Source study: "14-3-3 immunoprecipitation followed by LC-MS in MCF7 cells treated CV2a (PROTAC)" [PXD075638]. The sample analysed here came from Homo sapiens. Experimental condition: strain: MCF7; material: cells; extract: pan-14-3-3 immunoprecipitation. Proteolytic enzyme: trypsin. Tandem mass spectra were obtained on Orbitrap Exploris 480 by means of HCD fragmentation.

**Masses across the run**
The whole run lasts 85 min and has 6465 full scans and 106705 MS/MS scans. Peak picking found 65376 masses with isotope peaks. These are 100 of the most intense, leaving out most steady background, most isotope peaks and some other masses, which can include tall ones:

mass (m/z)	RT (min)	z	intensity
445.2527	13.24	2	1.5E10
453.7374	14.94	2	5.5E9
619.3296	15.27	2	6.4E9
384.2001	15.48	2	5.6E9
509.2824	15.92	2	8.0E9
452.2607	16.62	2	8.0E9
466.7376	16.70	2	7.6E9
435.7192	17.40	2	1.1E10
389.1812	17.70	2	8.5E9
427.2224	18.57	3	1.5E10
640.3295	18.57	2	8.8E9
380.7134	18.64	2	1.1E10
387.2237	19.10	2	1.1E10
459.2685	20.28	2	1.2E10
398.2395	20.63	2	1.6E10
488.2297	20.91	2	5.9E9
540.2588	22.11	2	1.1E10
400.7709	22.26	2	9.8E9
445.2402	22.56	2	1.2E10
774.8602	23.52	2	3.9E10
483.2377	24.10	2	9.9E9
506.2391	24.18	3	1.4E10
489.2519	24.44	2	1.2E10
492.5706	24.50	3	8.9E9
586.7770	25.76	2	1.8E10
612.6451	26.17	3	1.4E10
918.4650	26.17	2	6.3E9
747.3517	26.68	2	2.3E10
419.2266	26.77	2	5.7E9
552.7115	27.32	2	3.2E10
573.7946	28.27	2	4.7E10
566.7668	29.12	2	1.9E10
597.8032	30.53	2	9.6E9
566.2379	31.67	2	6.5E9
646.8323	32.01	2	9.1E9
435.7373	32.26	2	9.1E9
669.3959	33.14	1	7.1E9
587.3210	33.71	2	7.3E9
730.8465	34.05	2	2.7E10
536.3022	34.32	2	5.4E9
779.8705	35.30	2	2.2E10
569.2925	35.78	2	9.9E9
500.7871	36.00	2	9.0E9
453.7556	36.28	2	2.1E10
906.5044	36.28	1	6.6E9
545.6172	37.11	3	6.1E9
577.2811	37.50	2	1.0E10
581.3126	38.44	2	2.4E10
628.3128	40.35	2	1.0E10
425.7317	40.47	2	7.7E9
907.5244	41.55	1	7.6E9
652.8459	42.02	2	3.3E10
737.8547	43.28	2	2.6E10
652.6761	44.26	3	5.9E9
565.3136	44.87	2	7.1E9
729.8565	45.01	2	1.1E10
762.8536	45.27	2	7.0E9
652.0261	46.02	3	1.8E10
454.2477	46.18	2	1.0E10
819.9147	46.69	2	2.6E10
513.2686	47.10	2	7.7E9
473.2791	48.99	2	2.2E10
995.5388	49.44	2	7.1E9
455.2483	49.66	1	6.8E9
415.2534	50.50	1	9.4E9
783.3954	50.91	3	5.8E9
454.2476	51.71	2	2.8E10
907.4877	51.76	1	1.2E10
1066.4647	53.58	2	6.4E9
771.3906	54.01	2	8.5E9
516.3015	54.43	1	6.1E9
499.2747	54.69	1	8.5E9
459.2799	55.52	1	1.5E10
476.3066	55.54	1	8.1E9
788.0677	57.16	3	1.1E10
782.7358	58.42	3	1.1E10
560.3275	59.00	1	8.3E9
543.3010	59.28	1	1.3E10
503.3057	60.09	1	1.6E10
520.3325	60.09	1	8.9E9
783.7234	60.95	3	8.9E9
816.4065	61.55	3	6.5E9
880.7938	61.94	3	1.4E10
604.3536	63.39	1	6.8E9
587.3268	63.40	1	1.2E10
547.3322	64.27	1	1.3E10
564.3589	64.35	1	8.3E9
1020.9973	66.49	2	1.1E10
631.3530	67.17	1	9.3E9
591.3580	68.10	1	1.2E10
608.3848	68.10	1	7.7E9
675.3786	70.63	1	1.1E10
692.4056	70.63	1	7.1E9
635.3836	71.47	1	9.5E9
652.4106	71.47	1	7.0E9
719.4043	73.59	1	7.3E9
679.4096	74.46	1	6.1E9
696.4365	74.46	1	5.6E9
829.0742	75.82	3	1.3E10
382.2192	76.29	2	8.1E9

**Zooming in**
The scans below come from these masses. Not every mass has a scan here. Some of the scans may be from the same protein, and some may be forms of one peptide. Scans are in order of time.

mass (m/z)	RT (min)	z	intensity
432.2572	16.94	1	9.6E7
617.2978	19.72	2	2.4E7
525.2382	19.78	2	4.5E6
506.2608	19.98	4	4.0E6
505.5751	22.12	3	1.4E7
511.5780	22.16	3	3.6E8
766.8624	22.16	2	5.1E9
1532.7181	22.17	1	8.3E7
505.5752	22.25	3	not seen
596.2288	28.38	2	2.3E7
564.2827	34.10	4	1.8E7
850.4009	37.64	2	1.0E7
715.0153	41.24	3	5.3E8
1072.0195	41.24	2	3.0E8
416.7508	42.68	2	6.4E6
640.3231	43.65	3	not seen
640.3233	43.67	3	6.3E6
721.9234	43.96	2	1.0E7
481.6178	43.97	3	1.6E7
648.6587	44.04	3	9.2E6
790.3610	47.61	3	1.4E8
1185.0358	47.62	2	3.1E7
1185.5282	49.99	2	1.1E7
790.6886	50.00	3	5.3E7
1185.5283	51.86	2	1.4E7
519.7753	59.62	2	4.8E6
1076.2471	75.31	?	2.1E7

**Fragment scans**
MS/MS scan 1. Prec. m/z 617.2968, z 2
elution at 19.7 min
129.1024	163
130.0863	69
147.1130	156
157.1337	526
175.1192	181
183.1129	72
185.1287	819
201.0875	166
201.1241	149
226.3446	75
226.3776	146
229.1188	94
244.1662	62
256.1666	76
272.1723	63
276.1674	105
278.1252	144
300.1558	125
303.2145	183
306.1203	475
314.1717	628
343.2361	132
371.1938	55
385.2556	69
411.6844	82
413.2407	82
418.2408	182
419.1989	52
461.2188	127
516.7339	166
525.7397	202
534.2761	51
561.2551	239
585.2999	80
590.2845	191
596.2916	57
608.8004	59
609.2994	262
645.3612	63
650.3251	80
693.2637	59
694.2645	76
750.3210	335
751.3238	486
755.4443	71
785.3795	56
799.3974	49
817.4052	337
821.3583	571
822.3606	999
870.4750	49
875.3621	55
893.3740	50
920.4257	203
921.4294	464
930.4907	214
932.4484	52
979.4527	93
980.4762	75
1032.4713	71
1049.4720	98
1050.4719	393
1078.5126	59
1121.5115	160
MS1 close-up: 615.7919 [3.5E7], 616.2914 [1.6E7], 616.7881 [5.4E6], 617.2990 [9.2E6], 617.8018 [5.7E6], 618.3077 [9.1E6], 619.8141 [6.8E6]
Ranking:
1. LAEVAC[+57.0215]GDDRK - 0.99
Source protein: 14-3-3 protein theta (YWHAQ, P27348)
Matched peaks: 129.1024 -> y1-H2O | 130.0863 -> y1-NH3 | 147.1130 -> y1 | 157.1337 -> a2 | 185.1287 -> b2 | 300.1558 -> AEV internal | 303.2145 -> y2 | 314.1717 -> b3 | 371.1938 -> AEVA internal | 413.2407 -> b4 | 418.2408 -> y3 | 590.2845 -> y5 | 750.3210 -> y6 | 821.3583 -> y7 | 920.4257 -> y8 | 1049.4720 -> y9

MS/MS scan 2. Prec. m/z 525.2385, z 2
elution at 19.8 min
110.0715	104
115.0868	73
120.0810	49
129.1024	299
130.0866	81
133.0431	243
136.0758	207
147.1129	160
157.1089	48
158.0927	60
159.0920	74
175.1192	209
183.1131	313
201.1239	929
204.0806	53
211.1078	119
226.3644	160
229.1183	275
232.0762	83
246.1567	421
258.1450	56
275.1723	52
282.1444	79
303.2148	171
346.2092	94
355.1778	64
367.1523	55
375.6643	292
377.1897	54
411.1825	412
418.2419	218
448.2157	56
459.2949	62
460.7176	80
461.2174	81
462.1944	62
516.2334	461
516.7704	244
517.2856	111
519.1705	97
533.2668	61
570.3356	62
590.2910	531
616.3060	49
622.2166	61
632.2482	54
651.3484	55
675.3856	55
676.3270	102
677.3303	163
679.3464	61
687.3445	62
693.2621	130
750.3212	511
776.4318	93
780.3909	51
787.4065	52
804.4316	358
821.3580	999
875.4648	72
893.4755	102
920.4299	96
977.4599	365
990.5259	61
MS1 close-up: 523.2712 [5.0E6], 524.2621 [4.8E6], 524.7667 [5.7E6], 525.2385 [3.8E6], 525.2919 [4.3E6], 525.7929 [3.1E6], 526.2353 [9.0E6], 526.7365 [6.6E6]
Relative to scan 1, the neutral mass is about 184.12 Da lighter. Shared peaks include that scan's y1, y2, y3, y5, y6, y7 and y8. Shifted by that mass: scan 1's b4 to 229.1183 (b2 here).
Ranking:
1. EVAC[+57.0215]GDDRK - 0.99
Source protein: 14-3-3 protein theta (YWHAQ, P27348)
Matched peaks: 129.1024 -> y1-H2O | 130.0866 -> y1-NH3 | 133.0431 -> imm C(cam) | 147.1129 -> y1 | 201.1239 -> a2 | 204.0806 -> AC[+57.0215]-CO internal | 211.1078 -> b2-H2O | 229.1183 -> b2 | 232.0762 -> AC[+57.0215] internal | 282.1444 -> b3-H2O | 303.2148 -> y2 | 367.1523 -> y6-NH3^2+ | 375.6643 -> y6^2+ | 411.1825 -> y7^2+ | 418.2419 -> y3 | 460.7176 -> y8^2+ | 461.2174 -> y8^2+ M+1 | 516.2334 -> p-H2O^2+ | 533.2668 -> y4 | 590.2910 -> y5 | 750.3212 -> y6 | 821.3580 -> y7 | 920.4299 -> y8

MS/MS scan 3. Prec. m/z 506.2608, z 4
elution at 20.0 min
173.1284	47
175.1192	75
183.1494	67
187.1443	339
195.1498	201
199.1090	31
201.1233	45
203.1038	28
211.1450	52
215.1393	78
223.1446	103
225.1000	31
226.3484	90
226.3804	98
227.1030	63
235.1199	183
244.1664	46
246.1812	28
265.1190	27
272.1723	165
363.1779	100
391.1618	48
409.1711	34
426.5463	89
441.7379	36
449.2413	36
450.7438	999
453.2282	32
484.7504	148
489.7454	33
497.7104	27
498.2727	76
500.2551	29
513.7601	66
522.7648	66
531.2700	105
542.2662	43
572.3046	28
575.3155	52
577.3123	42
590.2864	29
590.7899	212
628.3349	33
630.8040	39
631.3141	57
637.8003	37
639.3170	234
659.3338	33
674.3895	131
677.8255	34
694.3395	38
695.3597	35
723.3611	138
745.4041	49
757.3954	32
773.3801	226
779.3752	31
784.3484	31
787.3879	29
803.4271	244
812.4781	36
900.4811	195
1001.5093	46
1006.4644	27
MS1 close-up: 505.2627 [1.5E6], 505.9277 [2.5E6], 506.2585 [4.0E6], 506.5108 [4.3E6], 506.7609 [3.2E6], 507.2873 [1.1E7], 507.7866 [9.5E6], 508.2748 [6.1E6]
Ranking:
1. TLPHQPAPPDAGPGEREPR - 0.99
Source protein: CRACD-like protein (CRACDL, Q6NV74)
Matched peaks: 175.1192 -> y1 | 187.1443 -> a2 | 215.1393 -> b2 | 272.1723 -> y2 | 363.1779 -> PHQ internal | 426.5463 -> y12^3+ | 484.7504 -> y9^2+ | 531.2700 -> PHQPA internal | 542.2662 -> y10^2+ | 577.3123 -> b5 | 590.7899 -> y11^2+ | 630.8040 -> y12-NH3^2+ | 639.3170 -> y12^2+ | 723.3611 -> y14^2+ | 745.4041 -> b7 | 787.3879 -> y15^2+

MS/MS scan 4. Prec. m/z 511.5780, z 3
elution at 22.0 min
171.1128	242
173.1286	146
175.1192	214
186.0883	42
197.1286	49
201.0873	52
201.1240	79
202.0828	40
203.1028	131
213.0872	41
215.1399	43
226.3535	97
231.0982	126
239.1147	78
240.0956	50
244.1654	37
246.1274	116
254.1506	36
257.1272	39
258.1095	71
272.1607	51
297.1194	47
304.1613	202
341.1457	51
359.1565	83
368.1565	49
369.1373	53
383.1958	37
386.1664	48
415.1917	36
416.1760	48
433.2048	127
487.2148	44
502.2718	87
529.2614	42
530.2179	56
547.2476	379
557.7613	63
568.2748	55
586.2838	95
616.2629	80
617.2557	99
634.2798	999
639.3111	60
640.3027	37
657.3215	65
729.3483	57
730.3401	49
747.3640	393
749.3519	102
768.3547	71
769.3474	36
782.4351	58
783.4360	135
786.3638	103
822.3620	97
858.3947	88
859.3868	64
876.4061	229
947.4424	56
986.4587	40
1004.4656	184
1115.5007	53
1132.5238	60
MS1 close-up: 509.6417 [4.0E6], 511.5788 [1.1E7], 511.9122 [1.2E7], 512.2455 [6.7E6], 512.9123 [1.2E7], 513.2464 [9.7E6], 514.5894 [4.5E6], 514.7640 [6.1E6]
Ranking:
1. AVTEQGAELSNEER - 0.99
Source protein: 14-3-3 protein theta (YWHAQ, P27348)
Matched peaks: 171.1128 -> b2 | 173.1286 -> VT-CO internal | 175.1192 -> y1 | 186.0883 -> QG internal | 201.0873 -> AE internal | 201.1240 -> VT internal | 202.0828 -> SN internal | 203.1028 -> TE-CO internal | 213.0872 -> TE-H2O internal | 231.0982 -> TE internal | 244.1654 -> a3 | 254.1506 -> b3-H2O | 257.1272 -> QGA internal | 258.1095 -> EQ internal | 272.1607 -> b3 | 304.1613 -> y2 | 341.1457 -> TEQ-H2O internal | 359.1565 -> TEQ internal | 383.1958 -> b4-H2O | 386.1664 -> EQGA internal | 415.1917 -> y3-H2O | 416.1760 -> y3-NH3 | 433.2048 -> y3 | 529.2614 -> b5 | 530.2179 -> y4-NH3 | 547.2476 -> y4 | 557.7613 -> y10-H2O^2+ | 568.2748 -> b6-H2O | 586.2838 -> b6 | 616.2629 -> y5-H2O | 617.2557 -> y5-NH3 | 634.2798 -> y5 | 639.3111 -> b7-H2O | 657.3215 -> b7 | 729.3483 -> y6-H2O | 730.3401 -> y6-NH3 | 747.3640 -> y6 | 768.3547 -> b8-H2O | 786.3638 -> b8 | 858.3947 -> y7-H2O | 859.3868 -> y7-NH3 | 876.4061 -> y7 | 947.4424 -> y8 | 986.4587 -> y9-H2O | 1004.4656 -> y9 | 1115.5007 -> y10-NH3 | 1132.5238 -> y10

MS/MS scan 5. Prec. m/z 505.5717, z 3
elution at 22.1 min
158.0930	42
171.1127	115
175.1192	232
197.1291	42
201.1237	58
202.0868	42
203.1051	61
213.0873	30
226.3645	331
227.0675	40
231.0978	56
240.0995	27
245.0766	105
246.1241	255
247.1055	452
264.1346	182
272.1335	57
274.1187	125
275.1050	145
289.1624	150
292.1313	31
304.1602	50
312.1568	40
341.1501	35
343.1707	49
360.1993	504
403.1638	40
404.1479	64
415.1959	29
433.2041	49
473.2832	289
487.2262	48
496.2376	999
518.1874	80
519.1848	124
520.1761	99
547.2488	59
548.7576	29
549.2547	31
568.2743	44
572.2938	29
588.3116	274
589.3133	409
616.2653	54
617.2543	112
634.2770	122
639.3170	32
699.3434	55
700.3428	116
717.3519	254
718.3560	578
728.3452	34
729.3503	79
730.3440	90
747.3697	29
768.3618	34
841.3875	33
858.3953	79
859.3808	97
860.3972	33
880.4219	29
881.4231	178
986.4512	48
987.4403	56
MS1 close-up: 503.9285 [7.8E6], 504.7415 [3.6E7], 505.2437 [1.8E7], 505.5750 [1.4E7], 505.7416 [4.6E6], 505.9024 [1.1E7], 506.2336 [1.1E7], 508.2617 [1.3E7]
Ranking:
1. AVT[-18.0106]EQGAELSNEER - 0.35
2. AVTE[-18.0106]QGAELSNEER - 0.30
3. AVTEQGAE[-18.0106]LSNEER - 0.20
4. another sequence or form - 0.15
The fragments leave the site open.
Source protein: 14-3-3 protein theta (YWHAQ, P27348)
Matched peaks, taking the likeliest candidate: 158.0930 -> y1-NH3 | 171.1127 -> b2 | 175.1192 -> y1 | 304.1602 -> y2 | 312.1568 -> VT[-18.0106]E internal | 415.1959 -> y3-H2O | 433.2041 -> y3 | 547.2488 -> y4 | 568.2743 -> b6 | 616.2653 -> y5-H2O | 617.2543 -> y5-NH3 | 634.2770 -> y5 | 639.3170 -> b7 | 729.3503 -> y6-H2O | 730.3440 -> y6-NH3 | 747.3697 -> y6 | 768.3618 -> b8 | 858.3953 -> y7-H2O | 859.3808 -> y7-NH3 | 881.4231 -> b9 | 986.4512 -> y9-H2O | 987.4403 -> y9-NH3

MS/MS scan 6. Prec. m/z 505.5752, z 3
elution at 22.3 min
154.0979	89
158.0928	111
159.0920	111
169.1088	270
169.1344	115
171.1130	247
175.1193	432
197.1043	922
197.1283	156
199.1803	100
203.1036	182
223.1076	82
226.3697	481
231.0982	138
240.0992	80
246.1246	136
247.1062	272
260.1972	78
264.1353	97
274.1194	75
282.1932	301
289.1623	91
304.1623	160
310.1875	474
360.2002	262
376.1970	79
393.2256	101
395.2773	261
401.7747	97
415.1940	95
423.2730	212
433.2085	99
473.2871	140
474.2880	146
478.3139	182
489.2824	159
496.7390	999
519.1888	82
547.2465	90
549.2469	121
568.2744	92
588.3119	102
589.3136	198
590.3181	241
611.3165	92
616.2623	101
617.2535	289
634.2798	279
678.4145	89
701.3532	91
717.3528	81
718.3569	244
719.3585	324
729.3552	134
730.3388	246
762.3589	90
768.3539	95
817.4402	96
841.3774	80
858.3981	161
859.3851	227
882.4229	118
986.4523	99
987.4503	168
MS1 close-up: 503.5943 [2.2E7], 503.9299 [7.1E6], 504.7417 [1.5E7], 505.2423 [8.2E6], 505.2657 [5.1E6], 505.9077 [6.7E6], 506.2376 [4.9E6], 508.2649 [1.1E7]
Against scan 4, this peptide measures about 18.01 Da lighter. Recurring here: scan 4's b2, y1, y2, y3, y4 and y5. Shifted by that mass: scan 4's b8 to 768.3539, y7 to 858.3981, y9 to 986.4523.
Ranking:
1. AVTEQGAE[-18.0106]LSNEER - 0.55
2. AVT[-18.0106]EQGAELSNEER - 0.10
3. AVTE[-18.0106]QGAELSNEER - 0.10
4. another sequence or form - 0.25
The fragments leave the site open.
Source protein: 14-3-3 protein theta (YWHAQ, P27348), if the peptide is right
Matched peaks, taking the likeliest candidate: 158.0928 -> y1-NH3 | 171.1130 -> b2 | 175.1193 -> y1 | 240.0992 -> GAE[-18.0106] internal | 304.1623 -> y2 | 415.1940 -> y3-H2O | 433.2085 -> y3 | 547.2465 -> y4 | 549.2469 -> y10-NH3^2+ | 568.2744 -> b6-H2O | 617.2535 -> y5-NH3 | 634.2798 -> y5 | 729.3552 -> y6-H2O | 730.3388 -> y6-NH3 | 768.3539 -> b8 | 841.3774 -> y7-NH3 | 858.3981 -> y7 | 986.4523 -> y9

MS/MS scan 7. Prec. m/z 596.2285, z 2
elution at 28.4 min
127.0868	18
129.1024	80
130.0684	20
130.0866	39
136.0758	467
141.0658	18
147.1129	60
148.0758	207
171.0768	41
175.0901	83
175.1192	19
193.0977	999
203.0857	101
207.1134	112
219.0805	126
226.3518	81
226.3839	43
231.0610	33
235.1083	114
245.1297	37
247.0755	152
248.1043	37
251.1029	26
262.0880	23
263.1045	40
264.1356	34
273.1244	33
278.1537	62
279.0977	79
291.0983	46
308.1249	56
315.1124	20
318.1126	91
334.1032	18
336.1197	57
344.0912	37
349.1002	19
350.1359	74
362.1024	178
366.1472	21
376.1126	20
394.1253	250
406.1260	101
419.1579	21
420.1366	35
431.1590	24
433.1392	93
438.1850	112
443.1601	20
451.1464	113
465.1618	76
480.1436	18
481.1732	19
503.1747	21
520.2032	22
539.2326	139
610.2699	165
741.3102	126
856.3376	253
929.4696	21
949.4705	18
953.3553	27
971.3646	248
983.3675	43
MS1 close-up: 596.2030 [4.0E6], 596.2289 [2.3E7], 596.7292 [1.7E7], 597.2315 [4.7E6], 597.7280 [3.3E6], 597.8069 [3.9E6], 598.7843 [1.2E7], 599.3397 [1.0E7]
Ranking:
1. [+57.0215]-YDDMATC[+57.0215]MK - 0.80
2. another sequence or form - 0.20
Source protein: 14-3-3 protein theta (YWHAQ, P27348), if the peptide is right
Matched peaks: 129.1024 -> y1-H2O | 130.0866 -> y1-NH3 | 136.0758 -> imm Y | 147.1129 -> y1 | 175.0901 -> MA-CO internal | 193.0977 -> a1 | 203.0857 -> MA internal | 219.0805 -> DM-CO internal | 231.0610 -> DD internal | 247.0755 -> DM internal | 262.0880 -> TC[+57.0215] internal | 278.1537 -> y2 | 308.1249 -> a2 | 318.1126 -> b2-H2O | 336.1197 -> b2 | 362.1024 -> DDM internal | 419.1579 -> DMAT internal | 433.1392 -> b3-H2O | 438.1850 -> y3 | 451.1464 -> b3 | 539.2326 -> y4 | 610.2699 -> y5 | 741.3102 -> y6 | 856.3376 -> y7 | 953.3553 -> y8-H2O | 971.3646 -> y8

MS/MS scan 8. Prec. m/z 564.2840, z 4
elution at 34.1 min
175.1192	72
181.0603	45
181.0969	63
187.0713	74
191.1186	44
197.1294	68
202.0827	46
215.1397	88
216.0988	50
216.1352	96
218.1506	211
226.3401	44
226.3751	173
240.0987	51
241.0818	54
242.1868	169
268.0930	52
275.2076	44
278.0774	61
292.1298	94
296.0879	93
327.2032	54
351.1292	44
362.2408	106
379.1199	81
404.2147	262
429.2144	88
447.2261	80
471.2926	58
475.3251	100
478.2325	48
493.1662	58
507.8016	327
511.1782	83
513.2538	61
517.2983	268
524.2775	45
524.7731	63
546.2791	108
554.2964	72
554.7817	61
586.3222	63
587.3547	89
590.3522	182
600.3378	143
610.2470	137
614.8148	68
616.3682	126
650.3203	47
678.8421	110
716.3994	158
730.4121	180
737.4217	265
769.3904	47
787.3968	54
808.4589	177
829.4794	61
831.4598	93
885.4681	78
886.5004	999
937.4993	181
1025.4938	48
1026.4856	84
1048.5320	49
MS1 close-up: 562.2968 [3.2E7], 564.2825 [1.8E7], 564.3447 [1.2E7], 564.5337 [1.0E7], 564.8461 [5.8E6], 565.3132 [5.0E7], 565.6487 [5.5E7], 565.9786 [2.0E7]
Ranking:
1. KQTIDNSQ[-17.0265]GAYQEAFDISKK - 0.70
2. another sequence or form - 0.30
Source protein: 14-3-3 protein theta (YWHAQ, P27348), if the peptide is right
Matched peaks: 240.0987 -> Q[-17.0265]GA internal | 275.2076 -> y2 | 292.1298 -> GAY internal | 362.2408 -> y3 | 447.2261 -> AFDI internal | 471.2926 -> b4 | 475.3251 -> y4 | 478.2325 -> b9^2+ | 524.2775 -> y9-H2O^2+ | 524.7731 -> y9-NH3^2+ | 586.3222 -> b5 | 590.3522 -> y5 | 614.8148 -> y10^2+ | 678.8421 -> y12^2+ | 737.4217 -> y6 | 769.3904 -> b7-H2O | 787.3968 -> b7 | 808.4589 -> y7 | 937.4993 -> y8 | 1026.4856 -> b10 | 1048.5320 -> y9-NH3

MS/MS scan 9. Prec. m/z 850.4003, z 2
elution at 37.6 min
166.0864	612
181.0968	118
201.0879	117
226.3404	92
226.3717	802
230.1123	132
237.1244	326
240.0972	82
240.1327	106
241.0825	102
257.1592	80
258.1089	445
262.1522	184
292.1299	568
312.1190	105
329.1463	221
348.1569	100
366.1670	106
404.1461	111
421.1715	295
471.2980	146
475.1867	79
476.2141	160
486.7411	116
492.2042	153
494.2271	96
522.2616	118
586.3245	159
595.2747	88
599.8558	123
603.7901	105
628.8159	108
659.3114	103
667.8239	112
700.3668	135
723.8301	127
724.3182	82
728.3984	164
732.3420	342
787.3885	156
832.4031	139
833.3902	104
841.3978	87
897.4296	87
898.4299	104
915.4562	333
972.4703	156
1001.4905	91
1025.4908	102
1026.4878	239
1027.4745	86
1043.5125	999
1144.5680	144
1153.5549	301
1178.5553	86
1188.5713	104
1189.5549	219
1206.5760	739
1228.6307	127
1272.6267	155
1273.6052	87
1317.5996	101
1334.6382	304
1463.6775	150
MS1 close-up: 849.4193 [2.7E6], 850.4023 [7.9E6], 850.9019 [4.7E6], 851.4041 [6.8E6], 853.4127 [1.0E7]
Ranking:
1. KQTIDNSQGAYQEAF - 0.99
Source protein: 14-3-3 protein theta (YWHAQ, P27348)
Matched peaks: 166.0864 -> y1 | 201.0879 -> EA internal | 230.1123 -> QT internal | 237.1244 -> y2 | 240.0972 -> QE-H2O internal | 240.1327 -> b2-NH3 | 257.1592 -> b2 | 258.1089 -> QE internal | 292.1299 -> YQ internal | 329.1463 -> QEA internal | 348.1569 -> y3-H2O | 366.1670 -> y3 | 421.1715 -> YQE internal | 471.2980 -> b4 | 476.2141 -> y4-H2O | 486.7411 -> b9^2+ | 494.2271 -> y4 | 522.2616 -> b10^2+ | 586.3245 -> b5 | 595.2747 -> b11-NH3^2+ | 603.7901 -> b11^2+ | 659.3114 -> b12-NH3^2+ | 667.8239 -> b12^2+ | 700.3668 -> b6 | 723.8301 -> b13-NH3^2+ | 732.3420 -> b13^2+ | 787.3885 -> b7 | 841.3978 -> p-H2O^2+ | 898.4299 -> b8-NH3 | 915.4562 -> b8 | 972.4703 -> b9 | 1025.4908 -> b10-H2O | 1026.4878 -> b10-NH3 | 1043.5125 -> b10 | 1188.5713 -> b11-H2O | 1189.5549 -> b11-NH3 | 1206.5760 -> b11 | 1317.5996 -> b12-NH3 | 1334.6382 -> b12 | 1463.6775 -> b13

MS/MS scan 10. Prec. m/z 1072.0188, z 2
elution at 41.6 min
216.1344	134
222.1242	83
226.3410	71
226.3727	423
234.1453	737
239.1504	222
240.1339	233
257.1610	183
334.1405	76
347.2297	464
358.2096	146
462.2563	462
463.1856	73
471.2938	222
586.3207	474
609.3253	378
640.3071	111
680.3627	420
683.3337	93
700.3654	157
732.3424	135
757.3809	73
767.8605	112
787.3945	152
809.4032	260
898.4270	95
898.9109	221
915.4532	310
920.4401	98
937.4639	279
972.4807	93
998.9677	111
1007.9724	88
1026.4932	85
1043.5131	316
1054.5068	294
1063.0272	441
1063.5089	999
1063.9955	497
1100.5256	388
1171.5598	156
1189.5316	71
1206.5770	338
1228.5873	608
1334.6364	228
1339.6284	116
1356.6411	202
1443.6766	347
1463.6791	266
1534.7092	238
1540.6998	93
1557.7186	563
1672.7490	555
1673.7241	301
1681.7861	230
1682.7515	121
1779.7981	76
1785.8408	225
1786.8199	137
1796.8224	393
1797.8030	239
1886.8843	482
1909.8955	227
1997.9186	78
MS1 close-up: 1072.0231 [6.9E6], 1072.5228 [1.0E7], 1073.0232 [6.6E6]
Compared with scan 9, this peptide measures about 443.24 Da heavier. Shared peaks include scan 9's b7, b8, b9, b10, b11, b12, b13 and b13^2+. Moved by the same mass: scan 9's y1 to 609.3253 (y5 here), y2 to 680.3627 (y6 here), y3 to 809.4032 (y7 here), y4 to 937.4639 (y8 here).
Ranking:
1. KQTIDNSQGAYQEAFDISK - 0.99
Source protein: 14-3-3 protein theta (YWHAQ, P27348)
Matched peaks: 216.1344 -> y2-H2O | 234.1453 -> y2 | 239.1504 -> b2-H2O | 240.1339 -> b2-NH3 | 257.1610 -> b2 | 334.1405 -> AFD internal | 347.2297 -> y3 | 358.2096 -> b3 | 462.2563 -> y4 | 463.1856 -> EAFD internal | 471.2938 -> b4 | 586.3207 -> b5 | 609.3253 -> y5 | 680.3627 -> y6 | 683.3337 -> b6-NH3 | 700.3654 -> b6 | 732.3424 -> b13^2+ | 767.8605 -> b14^2+ | 787.3945 -> b7 | 809.4032 -> y7 | 898.4270 -> b8-NH3 | 898.9109 -> b16^2+ | 915.4532 -> b8 | 920.4401 -> y8-NH3 | 937.4639 -> y8 | 972.4807 -> b9 | 998.9677 -> b18^2+ | 1007.9724 -> y18^2+ | 1026.4932 -> b10-NH3 | 1043.5131 -> b10 | 1063.5089 -> p-NH3^2+ | 1100.5256 -> y9 | 1171.5598 -> y10 | 1206.5770 -> b11 | 1228.5873 -> y11 | 1334.6364 -> b12 | 1339.6284 -> y12-NH3 | 1356.6411 -> y12 | 1443.6766 -> y13 | 1463.6791 -> b13 | 1534.7092 -> b14 | 1540.6998 -> y14-NH3 | 1557.7186 -> y14 | 1672.7490 -> y15 | 1681.7861 -> b15 | 1779.7981 -> b16-NH3 | 1785.8408 -> y16 | 1796.8224 -> b16 | 1886.8843 -> y17 | 1909.8955 -> b17 | 1997.9186 -> y18-NH3

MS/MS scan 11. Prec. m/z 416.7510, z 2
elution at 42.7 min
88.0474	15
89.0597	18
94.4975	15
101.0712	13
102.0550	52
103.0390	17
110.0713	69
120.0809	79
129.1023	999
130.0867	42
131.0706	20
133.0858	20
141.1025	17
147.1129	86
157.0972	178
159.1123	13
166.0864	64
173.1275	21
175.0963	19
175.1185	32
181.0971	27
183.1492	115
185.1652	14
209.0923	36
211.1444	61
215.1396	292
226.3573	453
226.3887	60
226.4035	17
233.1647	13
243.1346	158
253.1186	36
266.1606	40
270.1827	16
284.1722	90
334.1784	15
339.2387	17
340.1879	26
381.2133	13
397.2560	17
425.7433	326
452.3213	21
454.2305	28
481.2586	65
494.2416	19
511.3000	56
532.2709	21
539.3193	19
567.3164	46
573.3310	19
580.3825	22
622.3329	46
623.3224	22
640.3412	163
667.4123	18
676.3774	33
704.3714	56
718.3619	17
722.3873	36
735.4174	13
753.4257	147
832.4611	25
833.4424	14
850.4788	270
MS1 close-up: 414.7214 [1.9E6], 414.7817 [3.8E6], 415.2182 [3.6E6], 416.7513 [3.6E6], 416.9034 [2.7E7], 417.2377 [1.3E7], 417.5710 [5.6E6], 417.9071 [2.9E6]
Ranking:
1. KPLLQSF - 0.40
2. another sequence or form - 0.60
Source protein: CRACD-like protein (CRACDL, Q6NV74), if the peptide is right
Matched peaks: 101.0712 -> imm Q | 120.0809 -> imm F | 166.0864 -> y1 | 253.1186 -> y2 | 339.2387 -> b3 | 452.3213 -> b4 | 580.3825 -> b5 | 667.4123 -> b6

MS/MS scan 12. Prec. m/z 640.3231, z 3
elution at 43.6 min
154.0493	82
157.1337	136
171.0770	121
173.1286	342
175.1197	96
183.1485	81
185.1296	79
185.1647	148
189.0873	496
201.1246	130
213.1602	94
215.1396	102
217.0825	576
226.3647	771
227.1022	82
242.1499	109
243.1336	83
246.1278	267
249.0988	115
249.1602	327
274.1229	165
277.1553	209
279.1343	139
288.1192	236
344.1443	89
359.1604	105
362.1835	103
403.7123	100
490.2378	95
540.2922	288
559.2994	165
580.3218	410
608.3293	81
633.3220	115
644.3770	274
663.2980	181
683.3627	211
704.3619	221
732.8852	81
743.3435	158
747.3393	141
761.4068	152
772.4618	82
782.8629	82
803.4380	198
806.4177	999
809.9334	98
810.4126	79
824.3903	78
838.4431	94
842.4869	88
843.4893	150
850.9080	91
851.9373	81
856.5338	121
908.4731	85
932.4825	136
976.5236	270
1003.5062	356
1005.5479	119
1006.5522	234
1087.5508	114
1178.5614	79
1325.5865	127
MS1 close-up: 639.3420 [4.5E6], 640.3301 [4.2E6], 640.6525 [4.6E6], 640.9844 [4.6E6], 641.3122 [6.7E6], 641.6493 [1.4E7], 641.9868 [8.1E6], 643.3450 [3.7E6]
Ranking:
1. SEAALDDLQGLPEPQHAK - 0.90
Source protein: CRACD-like protein (CRACDL, Q6NV74)
Matched peaks: 189.0873 -> a2 | 201.1246 -> y2-NH3 | 217.0825 -> b2 | 288.1192 -> b3 | 344.1443 -> LDD internal | 359.1604 -> b4 | 403.7123 -> y7^2+ | 580.3218 -> y5 | 806.4177 -> y7 | 851.9373 -> y16^2+ | 976.5236 -> y9 | 1087.5508 -> y10-NH3

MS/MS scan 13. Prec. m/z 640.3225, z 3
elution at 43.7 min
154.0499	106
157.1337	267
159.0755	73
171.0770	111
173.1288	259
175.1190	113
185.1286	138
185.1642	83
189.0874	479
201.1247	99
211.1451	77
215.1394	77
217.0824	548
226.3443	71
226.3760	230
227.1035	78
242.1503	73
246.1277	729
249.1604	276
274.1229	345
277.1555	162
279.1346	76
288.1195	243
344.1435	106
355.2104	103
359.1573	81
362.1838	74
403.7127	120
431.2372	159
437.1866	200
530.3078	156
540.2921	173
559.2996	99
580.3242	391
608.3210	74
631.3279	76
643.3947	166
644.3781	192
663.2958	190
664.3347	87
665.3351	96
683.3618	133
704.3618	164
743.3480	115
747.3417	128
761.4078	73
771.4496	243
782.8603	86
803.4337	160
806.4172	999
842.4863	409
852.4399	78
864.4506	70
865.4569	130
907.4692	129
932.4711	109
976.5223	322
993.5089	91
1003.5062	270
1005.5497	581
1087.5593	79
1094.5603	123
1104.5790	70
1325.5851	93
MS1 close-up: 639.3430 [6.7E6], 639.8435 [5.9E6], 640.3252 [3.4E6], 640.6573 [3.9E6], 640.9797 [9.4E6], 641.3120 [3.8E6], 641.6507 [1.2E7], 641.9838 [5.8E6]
The same precursor as scan 12 and at about the same time. Recurring here: scan 12's b2, b3, b4, y5, y7, y7^2+ and y9.
Ranking:
1. SEAALDDLQGLPEPQHAK - 0.90
Source protein: CRACD-like protein (CRACDL, Q6NV74)
Matched peaks: 189.0874 -> a2 | 201.1247 -> y2-NH3 | 217.0824 -> b2 | 288.1195 -> b3 | 344.1435 -> LDD internal | 355.2104 -> y3 | 359.1573 -> b4 | 403.7127 -> y7^2+ | 580.3242 -> y5 | 806.4172 -> y7 | 976.5223 -> y9 | 1087.5593 -> y10-NH3 | 1104.5790 -> y10

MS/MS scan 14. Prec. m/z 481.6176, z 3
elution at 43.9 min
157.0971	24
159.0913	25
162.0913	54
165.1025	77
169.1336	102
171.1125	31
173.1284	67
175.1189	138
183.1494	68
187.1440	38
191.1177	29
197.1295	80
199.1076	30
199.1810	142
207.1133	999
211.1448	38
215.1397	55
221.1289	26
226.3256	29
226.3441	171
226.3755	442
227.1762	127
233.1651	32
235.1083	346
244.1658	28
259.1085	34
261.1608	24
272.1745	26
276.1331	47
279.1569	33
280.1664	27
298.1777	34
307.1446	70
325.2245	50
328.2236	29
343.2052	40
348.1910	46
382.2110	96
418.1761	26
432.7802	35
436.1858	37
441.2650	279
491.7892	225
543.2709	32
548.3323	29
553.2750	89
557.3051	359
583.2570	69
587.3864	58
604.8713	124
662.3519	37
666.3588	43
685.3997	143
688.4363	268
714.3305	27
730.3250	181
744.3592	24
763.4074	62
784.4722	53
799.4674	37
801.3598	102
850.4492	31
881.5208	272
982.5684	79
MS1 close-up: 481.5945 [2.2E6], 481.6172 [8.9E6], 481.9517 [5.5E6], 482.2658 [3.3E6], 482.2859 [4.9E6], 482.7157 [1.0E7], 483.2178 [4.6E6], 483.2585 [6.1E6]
Ranking:
1. SFLITPVKPAVDR - 0.99
Source protein: CRACD-like protein (CRACDL, Q6NV74)
Matched peaks: 169.1336 -> PV-CO internal | 171.1125 -> AV internal | 175.1189 -> y1 | 187.1440 -> IT-CO internal | 197.1295 -> PV internal | 199.1076 -> TP internal | 199.1810 -> LI-CO internal | 207.1133 -> a2 | 215.1397 -> IT internal | 227.1762 -> LI internal | 233.1651 -> FL-CO internal | 235.1083 -> b2 | 261.1608 -> FL internal | 279.1569 -> y5^2+ | 280.1664 -> TPV-H2O internal | 298.1777 -> TPV internal | 325.2245 -> PVK internal | 328.2236 -> LIT internal | 343.2052 -> y6^2+ | 348.1910 -> b3 | 441.2650 -> y8^2+ | 491.7892 -> y9^2+ | 548.3323 -> y10^2+ | 557.3051 -> y5 | 604.8713 -> y11^2+ | 685.3997 -> y6 | 784.4722 -> y7 | 881.5208 -> y8 | 982.5684 -> y9

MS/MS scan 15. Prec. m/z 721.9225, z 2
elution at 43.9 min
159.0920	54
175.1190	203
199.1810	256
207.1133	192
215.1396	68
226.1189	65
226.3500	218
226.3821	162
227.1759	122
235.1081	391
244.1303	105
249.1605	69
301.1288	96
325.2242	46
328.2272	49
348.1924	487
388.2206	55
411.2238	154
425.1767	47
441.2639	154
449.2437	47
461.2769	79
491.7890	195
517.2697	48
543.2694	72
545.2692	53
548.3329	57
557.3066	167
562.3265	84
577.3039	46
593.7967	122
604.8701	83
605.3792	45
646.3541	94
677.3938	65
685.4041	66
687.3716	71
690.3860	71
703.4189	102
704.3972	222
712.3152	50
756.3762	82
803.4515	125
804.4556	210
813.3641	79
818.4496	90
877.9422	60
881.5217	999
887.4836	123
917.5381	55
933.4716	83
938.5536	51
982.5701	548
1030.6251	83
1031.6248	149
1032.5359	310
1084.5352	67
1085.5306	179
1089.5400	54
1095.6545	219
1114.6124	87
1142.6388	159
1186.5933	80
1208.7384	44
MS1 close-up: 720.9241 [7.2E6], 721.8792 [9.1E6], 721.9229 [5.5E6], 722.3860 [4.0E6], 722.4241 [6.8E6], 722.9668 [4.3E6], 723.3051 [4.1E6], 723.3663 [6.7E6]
Same neutral mass as scan 14, at another charge and at about the same time. The peaks in common include scan 14's y5, y6, y8, y8^2+, y9, y9^2+, y10^2+ and y11^2+.
Ranking:
1. SFLITPVKPAVDR - 0.99
Source protein: CRACD-like protein (CRACDL, Q6NV74)
Matched peaks: 175.1190 -> y1 | 199.1810 -> LI-CO internal | 207.1133 -> a2 | 215.1396 -> IT internal | 227.1759 -> LI internal | 235.1081 -> b2 | 325.2242 -> PVK internal | 348.1924 -> b3 | 441.2639 -> y8^2+ | 461.2769 -> b4 | 491.7890 -> y9^2+ | 548.3329 -> y10^2+ | 557.3066 -> y5 | 562.3265 -> b5 | 604.8701 -> y11^2+ | 685.4041 -> y6 | 881.5217 -> y8 | 982.5701 -> y9 | 1095.6545 -> y10 | 1208.7384 -> y11

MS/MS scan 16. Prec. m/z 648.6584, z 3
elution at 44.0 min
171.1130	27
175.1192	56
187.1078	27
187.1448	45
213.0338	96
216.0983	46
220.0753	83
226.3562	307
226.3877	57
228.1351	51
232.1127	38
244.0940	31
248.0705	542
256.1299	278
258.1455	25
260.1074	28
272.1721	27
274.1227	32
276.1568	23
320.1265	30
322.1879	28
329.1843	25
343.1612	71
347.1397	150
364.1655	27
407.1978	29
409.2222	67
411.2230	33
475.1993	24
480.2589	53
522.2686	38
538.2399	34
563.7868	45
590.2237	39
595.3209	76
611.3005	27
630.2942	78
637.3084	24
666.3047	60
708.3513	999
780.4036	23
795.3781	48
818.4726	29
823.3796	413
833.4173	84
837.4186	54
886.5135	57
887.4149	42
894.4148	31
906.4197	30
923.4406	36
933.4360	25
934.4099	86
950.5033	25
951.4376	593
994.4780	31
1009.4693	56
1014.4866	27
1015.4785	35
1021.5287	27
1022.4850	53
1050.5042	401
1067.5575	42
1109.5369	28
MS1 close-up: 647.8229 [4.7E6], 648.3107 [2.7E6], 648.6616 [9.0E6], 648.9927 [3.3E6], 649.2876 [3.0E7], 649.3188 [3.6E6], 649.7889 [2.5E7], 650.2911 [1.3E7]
Ranking:
1. GISLSHQNLAQSAVMMEK - 0.99
Source protein: CRACD-like protein (CRACDL, Q6NV74)
Matched peaks: 171.1130 -> b2 | 258.1455 -> b3 | 276.1568 -> y2 | 407.1978 -> y3 | 538.2399 -> y4 | 595.3209 -> b6 | 611.3005 -> y11^2+ | 637.3084 -> y5 | 708.3513 -> y6 | 795.3781 -> y7 | 837.4186 -> b8 | 906.4197 -> y8-NH3 | 923.4406 -> y8 | 950.5033 -> b9 | 994.4780 -> y9 | 1021.5287 -> b10
Likely co-fragmented peptide: SC[+57.0215]VQDPMASFR (2+), giving 175.1192 -> y1 | 248.0705 -> b2 | 322.1879 -> y2 | 347.1397 -> b3 | 409.2222 -> y3 | 475.1993 -> b4 | 480.2589 -> y4 | 590.2237 -> b5 | 823.3796 -> y7 | 951.4376 -> y8 | 1050.5042 -> y9

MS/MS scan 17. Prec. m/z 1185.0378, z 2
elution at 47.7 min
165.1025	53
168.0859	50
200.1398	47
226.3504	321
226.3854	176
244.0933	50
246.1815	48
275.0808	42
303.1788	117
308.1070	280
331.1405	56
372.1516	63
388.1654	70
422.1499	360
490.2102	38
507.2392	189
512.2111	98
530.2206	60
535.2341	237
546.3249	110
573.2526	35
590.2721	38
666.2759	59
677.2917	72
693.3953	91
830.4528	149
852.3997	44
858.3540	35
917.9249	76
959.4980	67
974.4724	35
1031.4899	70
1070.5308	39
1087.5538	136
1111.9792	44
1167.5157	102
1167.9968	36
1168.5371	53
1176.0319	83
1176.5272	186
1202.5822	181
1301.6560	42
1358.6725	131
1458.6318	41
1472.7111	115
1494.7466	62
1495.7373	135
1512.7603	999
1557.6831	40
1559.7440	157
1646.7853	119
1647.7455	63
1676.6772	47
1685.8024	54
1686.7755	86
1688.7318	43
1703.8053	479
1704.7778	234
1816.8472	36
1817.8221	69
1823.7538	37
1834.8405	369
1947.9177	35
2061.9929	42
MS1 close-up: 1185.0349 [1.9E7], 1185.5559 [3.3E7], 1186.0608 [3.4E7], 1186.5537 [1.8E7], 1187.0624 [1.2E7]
Ranking:
1. FC[+57.0215]NIMGSSNGVDQEHFSNVVK - 0.99
Source protein: Tropomodulin-3 (TMOD3, Q9NYL9)
Matched peaks: 244.0933 -> DQ internal | 246.1815 -> y2 | 275.0808 -> C[+57.0215]N internal | 308.1070 -> b2 | 388.1654 -> C[+57.0215]NI internal | 422.1499 -> b3 | 507.2392 -> a4 | 535.2341 -> b4 | 546.3249 -> y5 | 666.2759 -> b5 | 693.3953 -> y6 | 830.4528 -> y7 | 852.3997 -> y16^2+ | 917.9249 -> y17^2+ | 959.4980 -> y8 | 974.4724 -> y18^2+ | 1031.4899 -> y19^2+ | 1070.5308 -> y9-NH3 | 1087.5538 -> y9 | 1111.9792 -> b20^2+ | 1176.0319 -> p-H2O^2+ | 1176.5272 -> p-NH3^2+ | 1202.5822 -> y10 | 1301.6560 -> y11 | 1358.6725 -> y12 | 1472.7111 -> y13 | 1559.7440 -> y14 | 1646.7853 -> y15 | 1676.6772 -> b15 | 1685.8024 -> y16-H2O | 1686.7755 -> y16-NH3 | 1703.8053 -> y16 | 1816.8472 -> y17-H2O | 1817.8221 -> y17-NH3 | 1823.7538 -> b16 | 1834.8405 -> y17 | 1947.9177 -> y18

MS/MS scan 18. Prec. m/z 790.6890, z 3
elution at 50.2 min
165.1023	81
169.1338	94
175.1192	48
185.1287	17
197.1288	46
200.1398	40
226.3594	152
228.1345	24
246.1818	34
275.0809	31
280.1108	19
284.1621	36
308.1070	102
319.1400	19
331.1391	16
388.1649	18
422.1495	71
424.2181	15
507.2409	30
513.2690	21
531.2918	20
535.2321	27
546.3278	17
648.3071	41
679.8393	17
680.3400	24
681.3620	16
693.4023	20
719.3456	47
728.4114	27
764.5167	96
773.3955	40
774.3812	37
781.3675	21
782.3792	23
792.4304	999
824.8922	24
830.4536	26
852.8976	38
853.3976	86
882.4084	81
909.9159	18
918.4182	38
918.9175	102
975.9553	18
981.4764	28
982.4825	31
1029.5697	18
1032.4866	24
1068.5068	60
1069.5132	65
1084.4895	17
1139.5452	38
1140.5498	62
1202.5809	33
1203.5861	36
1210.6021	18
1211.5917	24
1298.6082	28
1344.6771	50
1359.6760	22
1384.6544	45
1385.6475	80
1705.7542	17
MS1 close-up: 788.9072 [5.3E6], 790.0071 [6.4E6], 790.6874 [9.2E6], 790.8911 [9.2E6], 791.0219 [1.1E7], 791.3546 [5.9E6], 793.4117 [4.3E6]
Compared with scan 17, the neutral mass is about 0.98 Da heavier. The peaks in common include scan 17's b2, b3, b4, y2, y5, y7 and y10. Moved by the same mass, divided by the ion's charge: that scan's y16^2+ to 852.8976, y17^2+ to 918.4182.
Ranking:
1. FC[+57.0215]NIMGSSN[+0.9840]GVDQEHFSNVVK - 0.90
Source protein: Tropomodulin-3 (TMOD3, Q9NYL9)
Matched peaks: 246.1818 -> y2 | 280.1108 -> a2 | 308.1070 -> b2 | 422.1495 -> b3 | 507.2409 -> a4 | 535.2321 -> b4 | 546.3278 -> y5 | 679.8393 -> y12^2+ | 680.3400 -> y12^2+ M+1 | 830.4536 -> y7 | 852.8976 -> y16^2+ | 918.4182 -> y17^2+ | 1202.5809 -> y10 | 1203.5861 -> y10 M+1

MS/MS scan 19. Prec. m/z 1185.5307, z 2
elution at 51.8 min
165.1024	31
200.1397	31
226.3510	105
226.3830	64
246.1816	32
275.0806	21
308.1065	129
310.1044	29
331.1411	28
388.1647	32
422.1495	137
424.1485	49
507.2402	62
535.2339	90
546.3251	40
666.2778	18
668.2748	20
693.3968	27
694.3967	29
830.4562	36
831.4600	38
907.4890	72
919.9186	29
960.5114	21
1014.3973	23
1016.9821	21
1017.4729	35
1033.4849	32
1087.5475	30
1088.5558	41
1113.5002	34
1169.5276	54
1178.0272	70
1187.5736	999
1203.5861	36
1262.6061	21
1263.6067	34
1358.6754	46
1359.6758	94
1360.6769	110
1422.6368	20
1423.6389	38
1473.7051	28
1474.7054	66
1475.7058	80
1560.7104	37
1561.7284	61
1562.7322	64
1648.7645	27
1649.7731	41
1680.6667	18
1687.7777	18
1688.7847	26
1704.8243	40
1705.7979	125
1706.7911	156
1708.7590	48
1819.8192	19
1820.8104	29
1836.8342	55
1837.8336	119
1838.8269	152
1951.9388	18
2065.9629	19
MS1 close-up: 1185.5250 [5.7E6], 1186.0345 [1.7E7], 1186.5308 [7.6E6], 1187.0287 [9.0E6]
Same neutral mass as scan 18, at another charge, but 2 min later. Shared peaks include scan 18's b2, b3, b4, y2, y5 and y7.
Ranking:
1. FC[+57.0215]NIMGSSN[+0.9840]GVDQEHFSNVVK - 0.80
2. FC[+57.0215]NIMGSSNGVDQ[+0.9840]EHFSNVVK - 0.15
The fragments leave the site open.
Source protein: Tropomodulin-3 (TMOD3, Q9NYL9)
Matched peaks, taking the likeliest candidate: 246.1816 -> y2 | 308.1065 -> b2 | 422.1495 -> b3 | 507.2402 -> a4 | 535.2339 -> b4 | 546.3251 -> y5 | 666.2778 -> b5 | 693.3968 -> y6 | 830.4562 -> y7 | 831.4600 -> y7 M+1 | 1087.5475 -> y9 | 1358.6754 -> y12 | 1473.7051 -> y13 | 1560.7104 -> y14 | 1687.7777 -> y16-NH3 | 1688.7847 -> y16-NH3 M+1

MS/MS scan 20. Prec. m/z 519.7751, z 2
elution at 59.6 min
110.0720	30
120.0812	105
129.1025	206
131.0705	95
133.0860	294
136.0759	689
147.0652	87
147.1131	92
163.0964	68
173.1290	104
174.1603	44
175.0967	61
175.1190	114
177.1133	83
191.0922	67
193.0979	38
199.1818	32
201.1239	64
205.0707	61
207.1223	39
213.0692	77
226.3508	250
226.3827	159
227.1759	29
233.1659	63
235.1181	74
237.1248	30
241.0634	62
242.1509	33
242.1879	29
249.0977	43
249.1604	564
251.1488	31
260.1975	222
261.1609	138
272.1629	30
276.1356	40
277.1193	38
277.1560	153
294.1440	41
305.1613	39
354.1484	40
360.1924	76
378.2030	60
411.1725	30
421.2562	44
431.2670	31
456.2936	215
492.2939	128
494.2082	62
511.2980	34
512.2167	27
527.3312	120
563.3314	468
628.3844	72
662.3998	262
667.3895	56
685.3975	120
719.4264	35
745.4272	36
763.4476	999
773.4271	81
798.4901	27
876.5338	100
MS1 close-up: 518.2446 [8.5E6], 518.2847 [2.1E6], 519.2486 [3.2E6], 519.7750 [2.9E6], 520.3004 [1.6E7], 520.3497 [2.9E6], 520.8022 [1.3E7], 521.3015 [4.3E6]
Ranking:
1. C[+39.9949]PLGTAPALR - 0.40
2. another sequence or form - 0.60
Source protein: CRACD-like protein (CRACDL, Q6NV74), if the peptide is right
Matched peaks: 175.1190 -> y1 | 213.0692 -> a2 | 241.0634 -> b2 | 354.1484 -> b3 | 411.1725 -> b4 | 456.2936 -> y4 | 494.2082 -> b5-H2O | 512.2167 -> b5 | 527.3312 -> y5 | 628.3844 -> y6 | 667.3895 -> y7-H2O | 685.3975 -> y7 | 798.4901 -> y8

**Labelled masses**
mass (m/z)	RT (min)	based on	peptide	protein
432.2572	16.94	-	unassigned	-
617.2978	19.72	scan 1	LAEVAC[+57.0215]GDDRK	YWHAQ
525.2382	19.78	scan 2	EVAC[+57.0215]GDDRK	YWHAQ
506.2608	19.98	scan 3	TLPHQPAPPDAGPGEREPR	CRACDL
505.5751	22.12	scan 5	AVT[-18.0106]EQGAELSNEER (site uncertain)	YWHAQ
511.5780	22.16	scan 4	AVTEQGAELSNEER	YWHAQ
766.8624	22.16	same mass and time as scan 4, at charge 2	AVTEQGAELSNEER	YWHAQ
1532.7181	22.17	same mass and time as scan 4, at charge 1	AVTEQGAELSNEER	YWHAQ
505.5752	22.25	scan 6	AVTEQGAE[-18.0106]LSNEER (uncertain)	YWHAQ, if the peptide is right
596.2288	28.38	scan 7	[+57.0215]-YDDMATC[+57.0215]MK (uncertain)	YWHAQ, if the peptide is right
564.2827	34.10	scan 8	KQTIDNSQ[-17.0265]GAYQEAFDISKK (uncertain)	YWHAQ, if the peptide is right
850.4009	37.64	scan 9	KQTIDNSQGAYQEAF	YWHAQ
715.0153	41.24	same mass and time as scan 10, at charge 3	KQTIDNSQGAYQEAFDISK	YWHAQ
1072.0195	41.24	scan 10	KQTIDNSQGAYQEAFDISK	YWHAQ
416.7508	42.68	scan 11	KPLLQSF (only a guess)	CRACDL, if the peptide is right
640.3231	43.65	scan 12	SEAALDDLQGLPEPQHAK	CRACDL
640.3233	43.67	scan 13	SEAALDDLQGLPEPQHAK	CRACDL
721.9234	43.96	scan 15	SFLITPVKPAVDR	CRACDL
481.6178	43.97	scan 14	SFLITPVKPAVDR	CRACDL
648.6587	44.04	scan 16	GISLSHQNLAQSAVMMEK	CRACDL
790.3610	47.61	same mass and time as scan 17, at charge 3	FC[+57.0215]NIMGSSNGVDQEHFSNVVK	TMOD3
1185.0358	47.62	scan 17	FC[+57.0215]NIMGSSNGVDQEHFSNVVK	TMOD3
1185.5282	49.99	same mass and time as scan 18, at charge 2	FC[+57.0215]NIMGSSN[+0.9840]GVDQEHFSNVVK	TMOD3
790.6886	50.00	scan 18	FC[+57.0215]NIMGSSN[+0.9840]GVDQEHFSNVVK	TMOD3
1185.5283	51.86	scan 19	FC[+57.0215]NIMGSSN[+0.9840]GVDQEHFSNVVK (site uncertain)	TMOD3
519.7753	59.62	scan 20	C[+39.9949]PLGTAPALR (only a guess)	CRACDL, if the peptide is right
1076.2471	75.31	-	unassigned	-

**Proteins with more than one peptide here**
- Scans 1, 2, 4, 5, 9 and 10: 5 peptides of 14-3-3 protein theta (YWHAQ, P27348). These scans cover residues 28-41 and 129-157 of its 245 residues. Scans 6, 7 and 8 may belong here too.
- Scans 3, 12, 13, 14, 15 and 16: 4 peptides of CRACD-like protein (CRACDL, Q6NV74). These scans cover residues 609-626, 772-790, 881-893 and 908-925 of its 962 residues. Scans 11 and 20 may belong here too.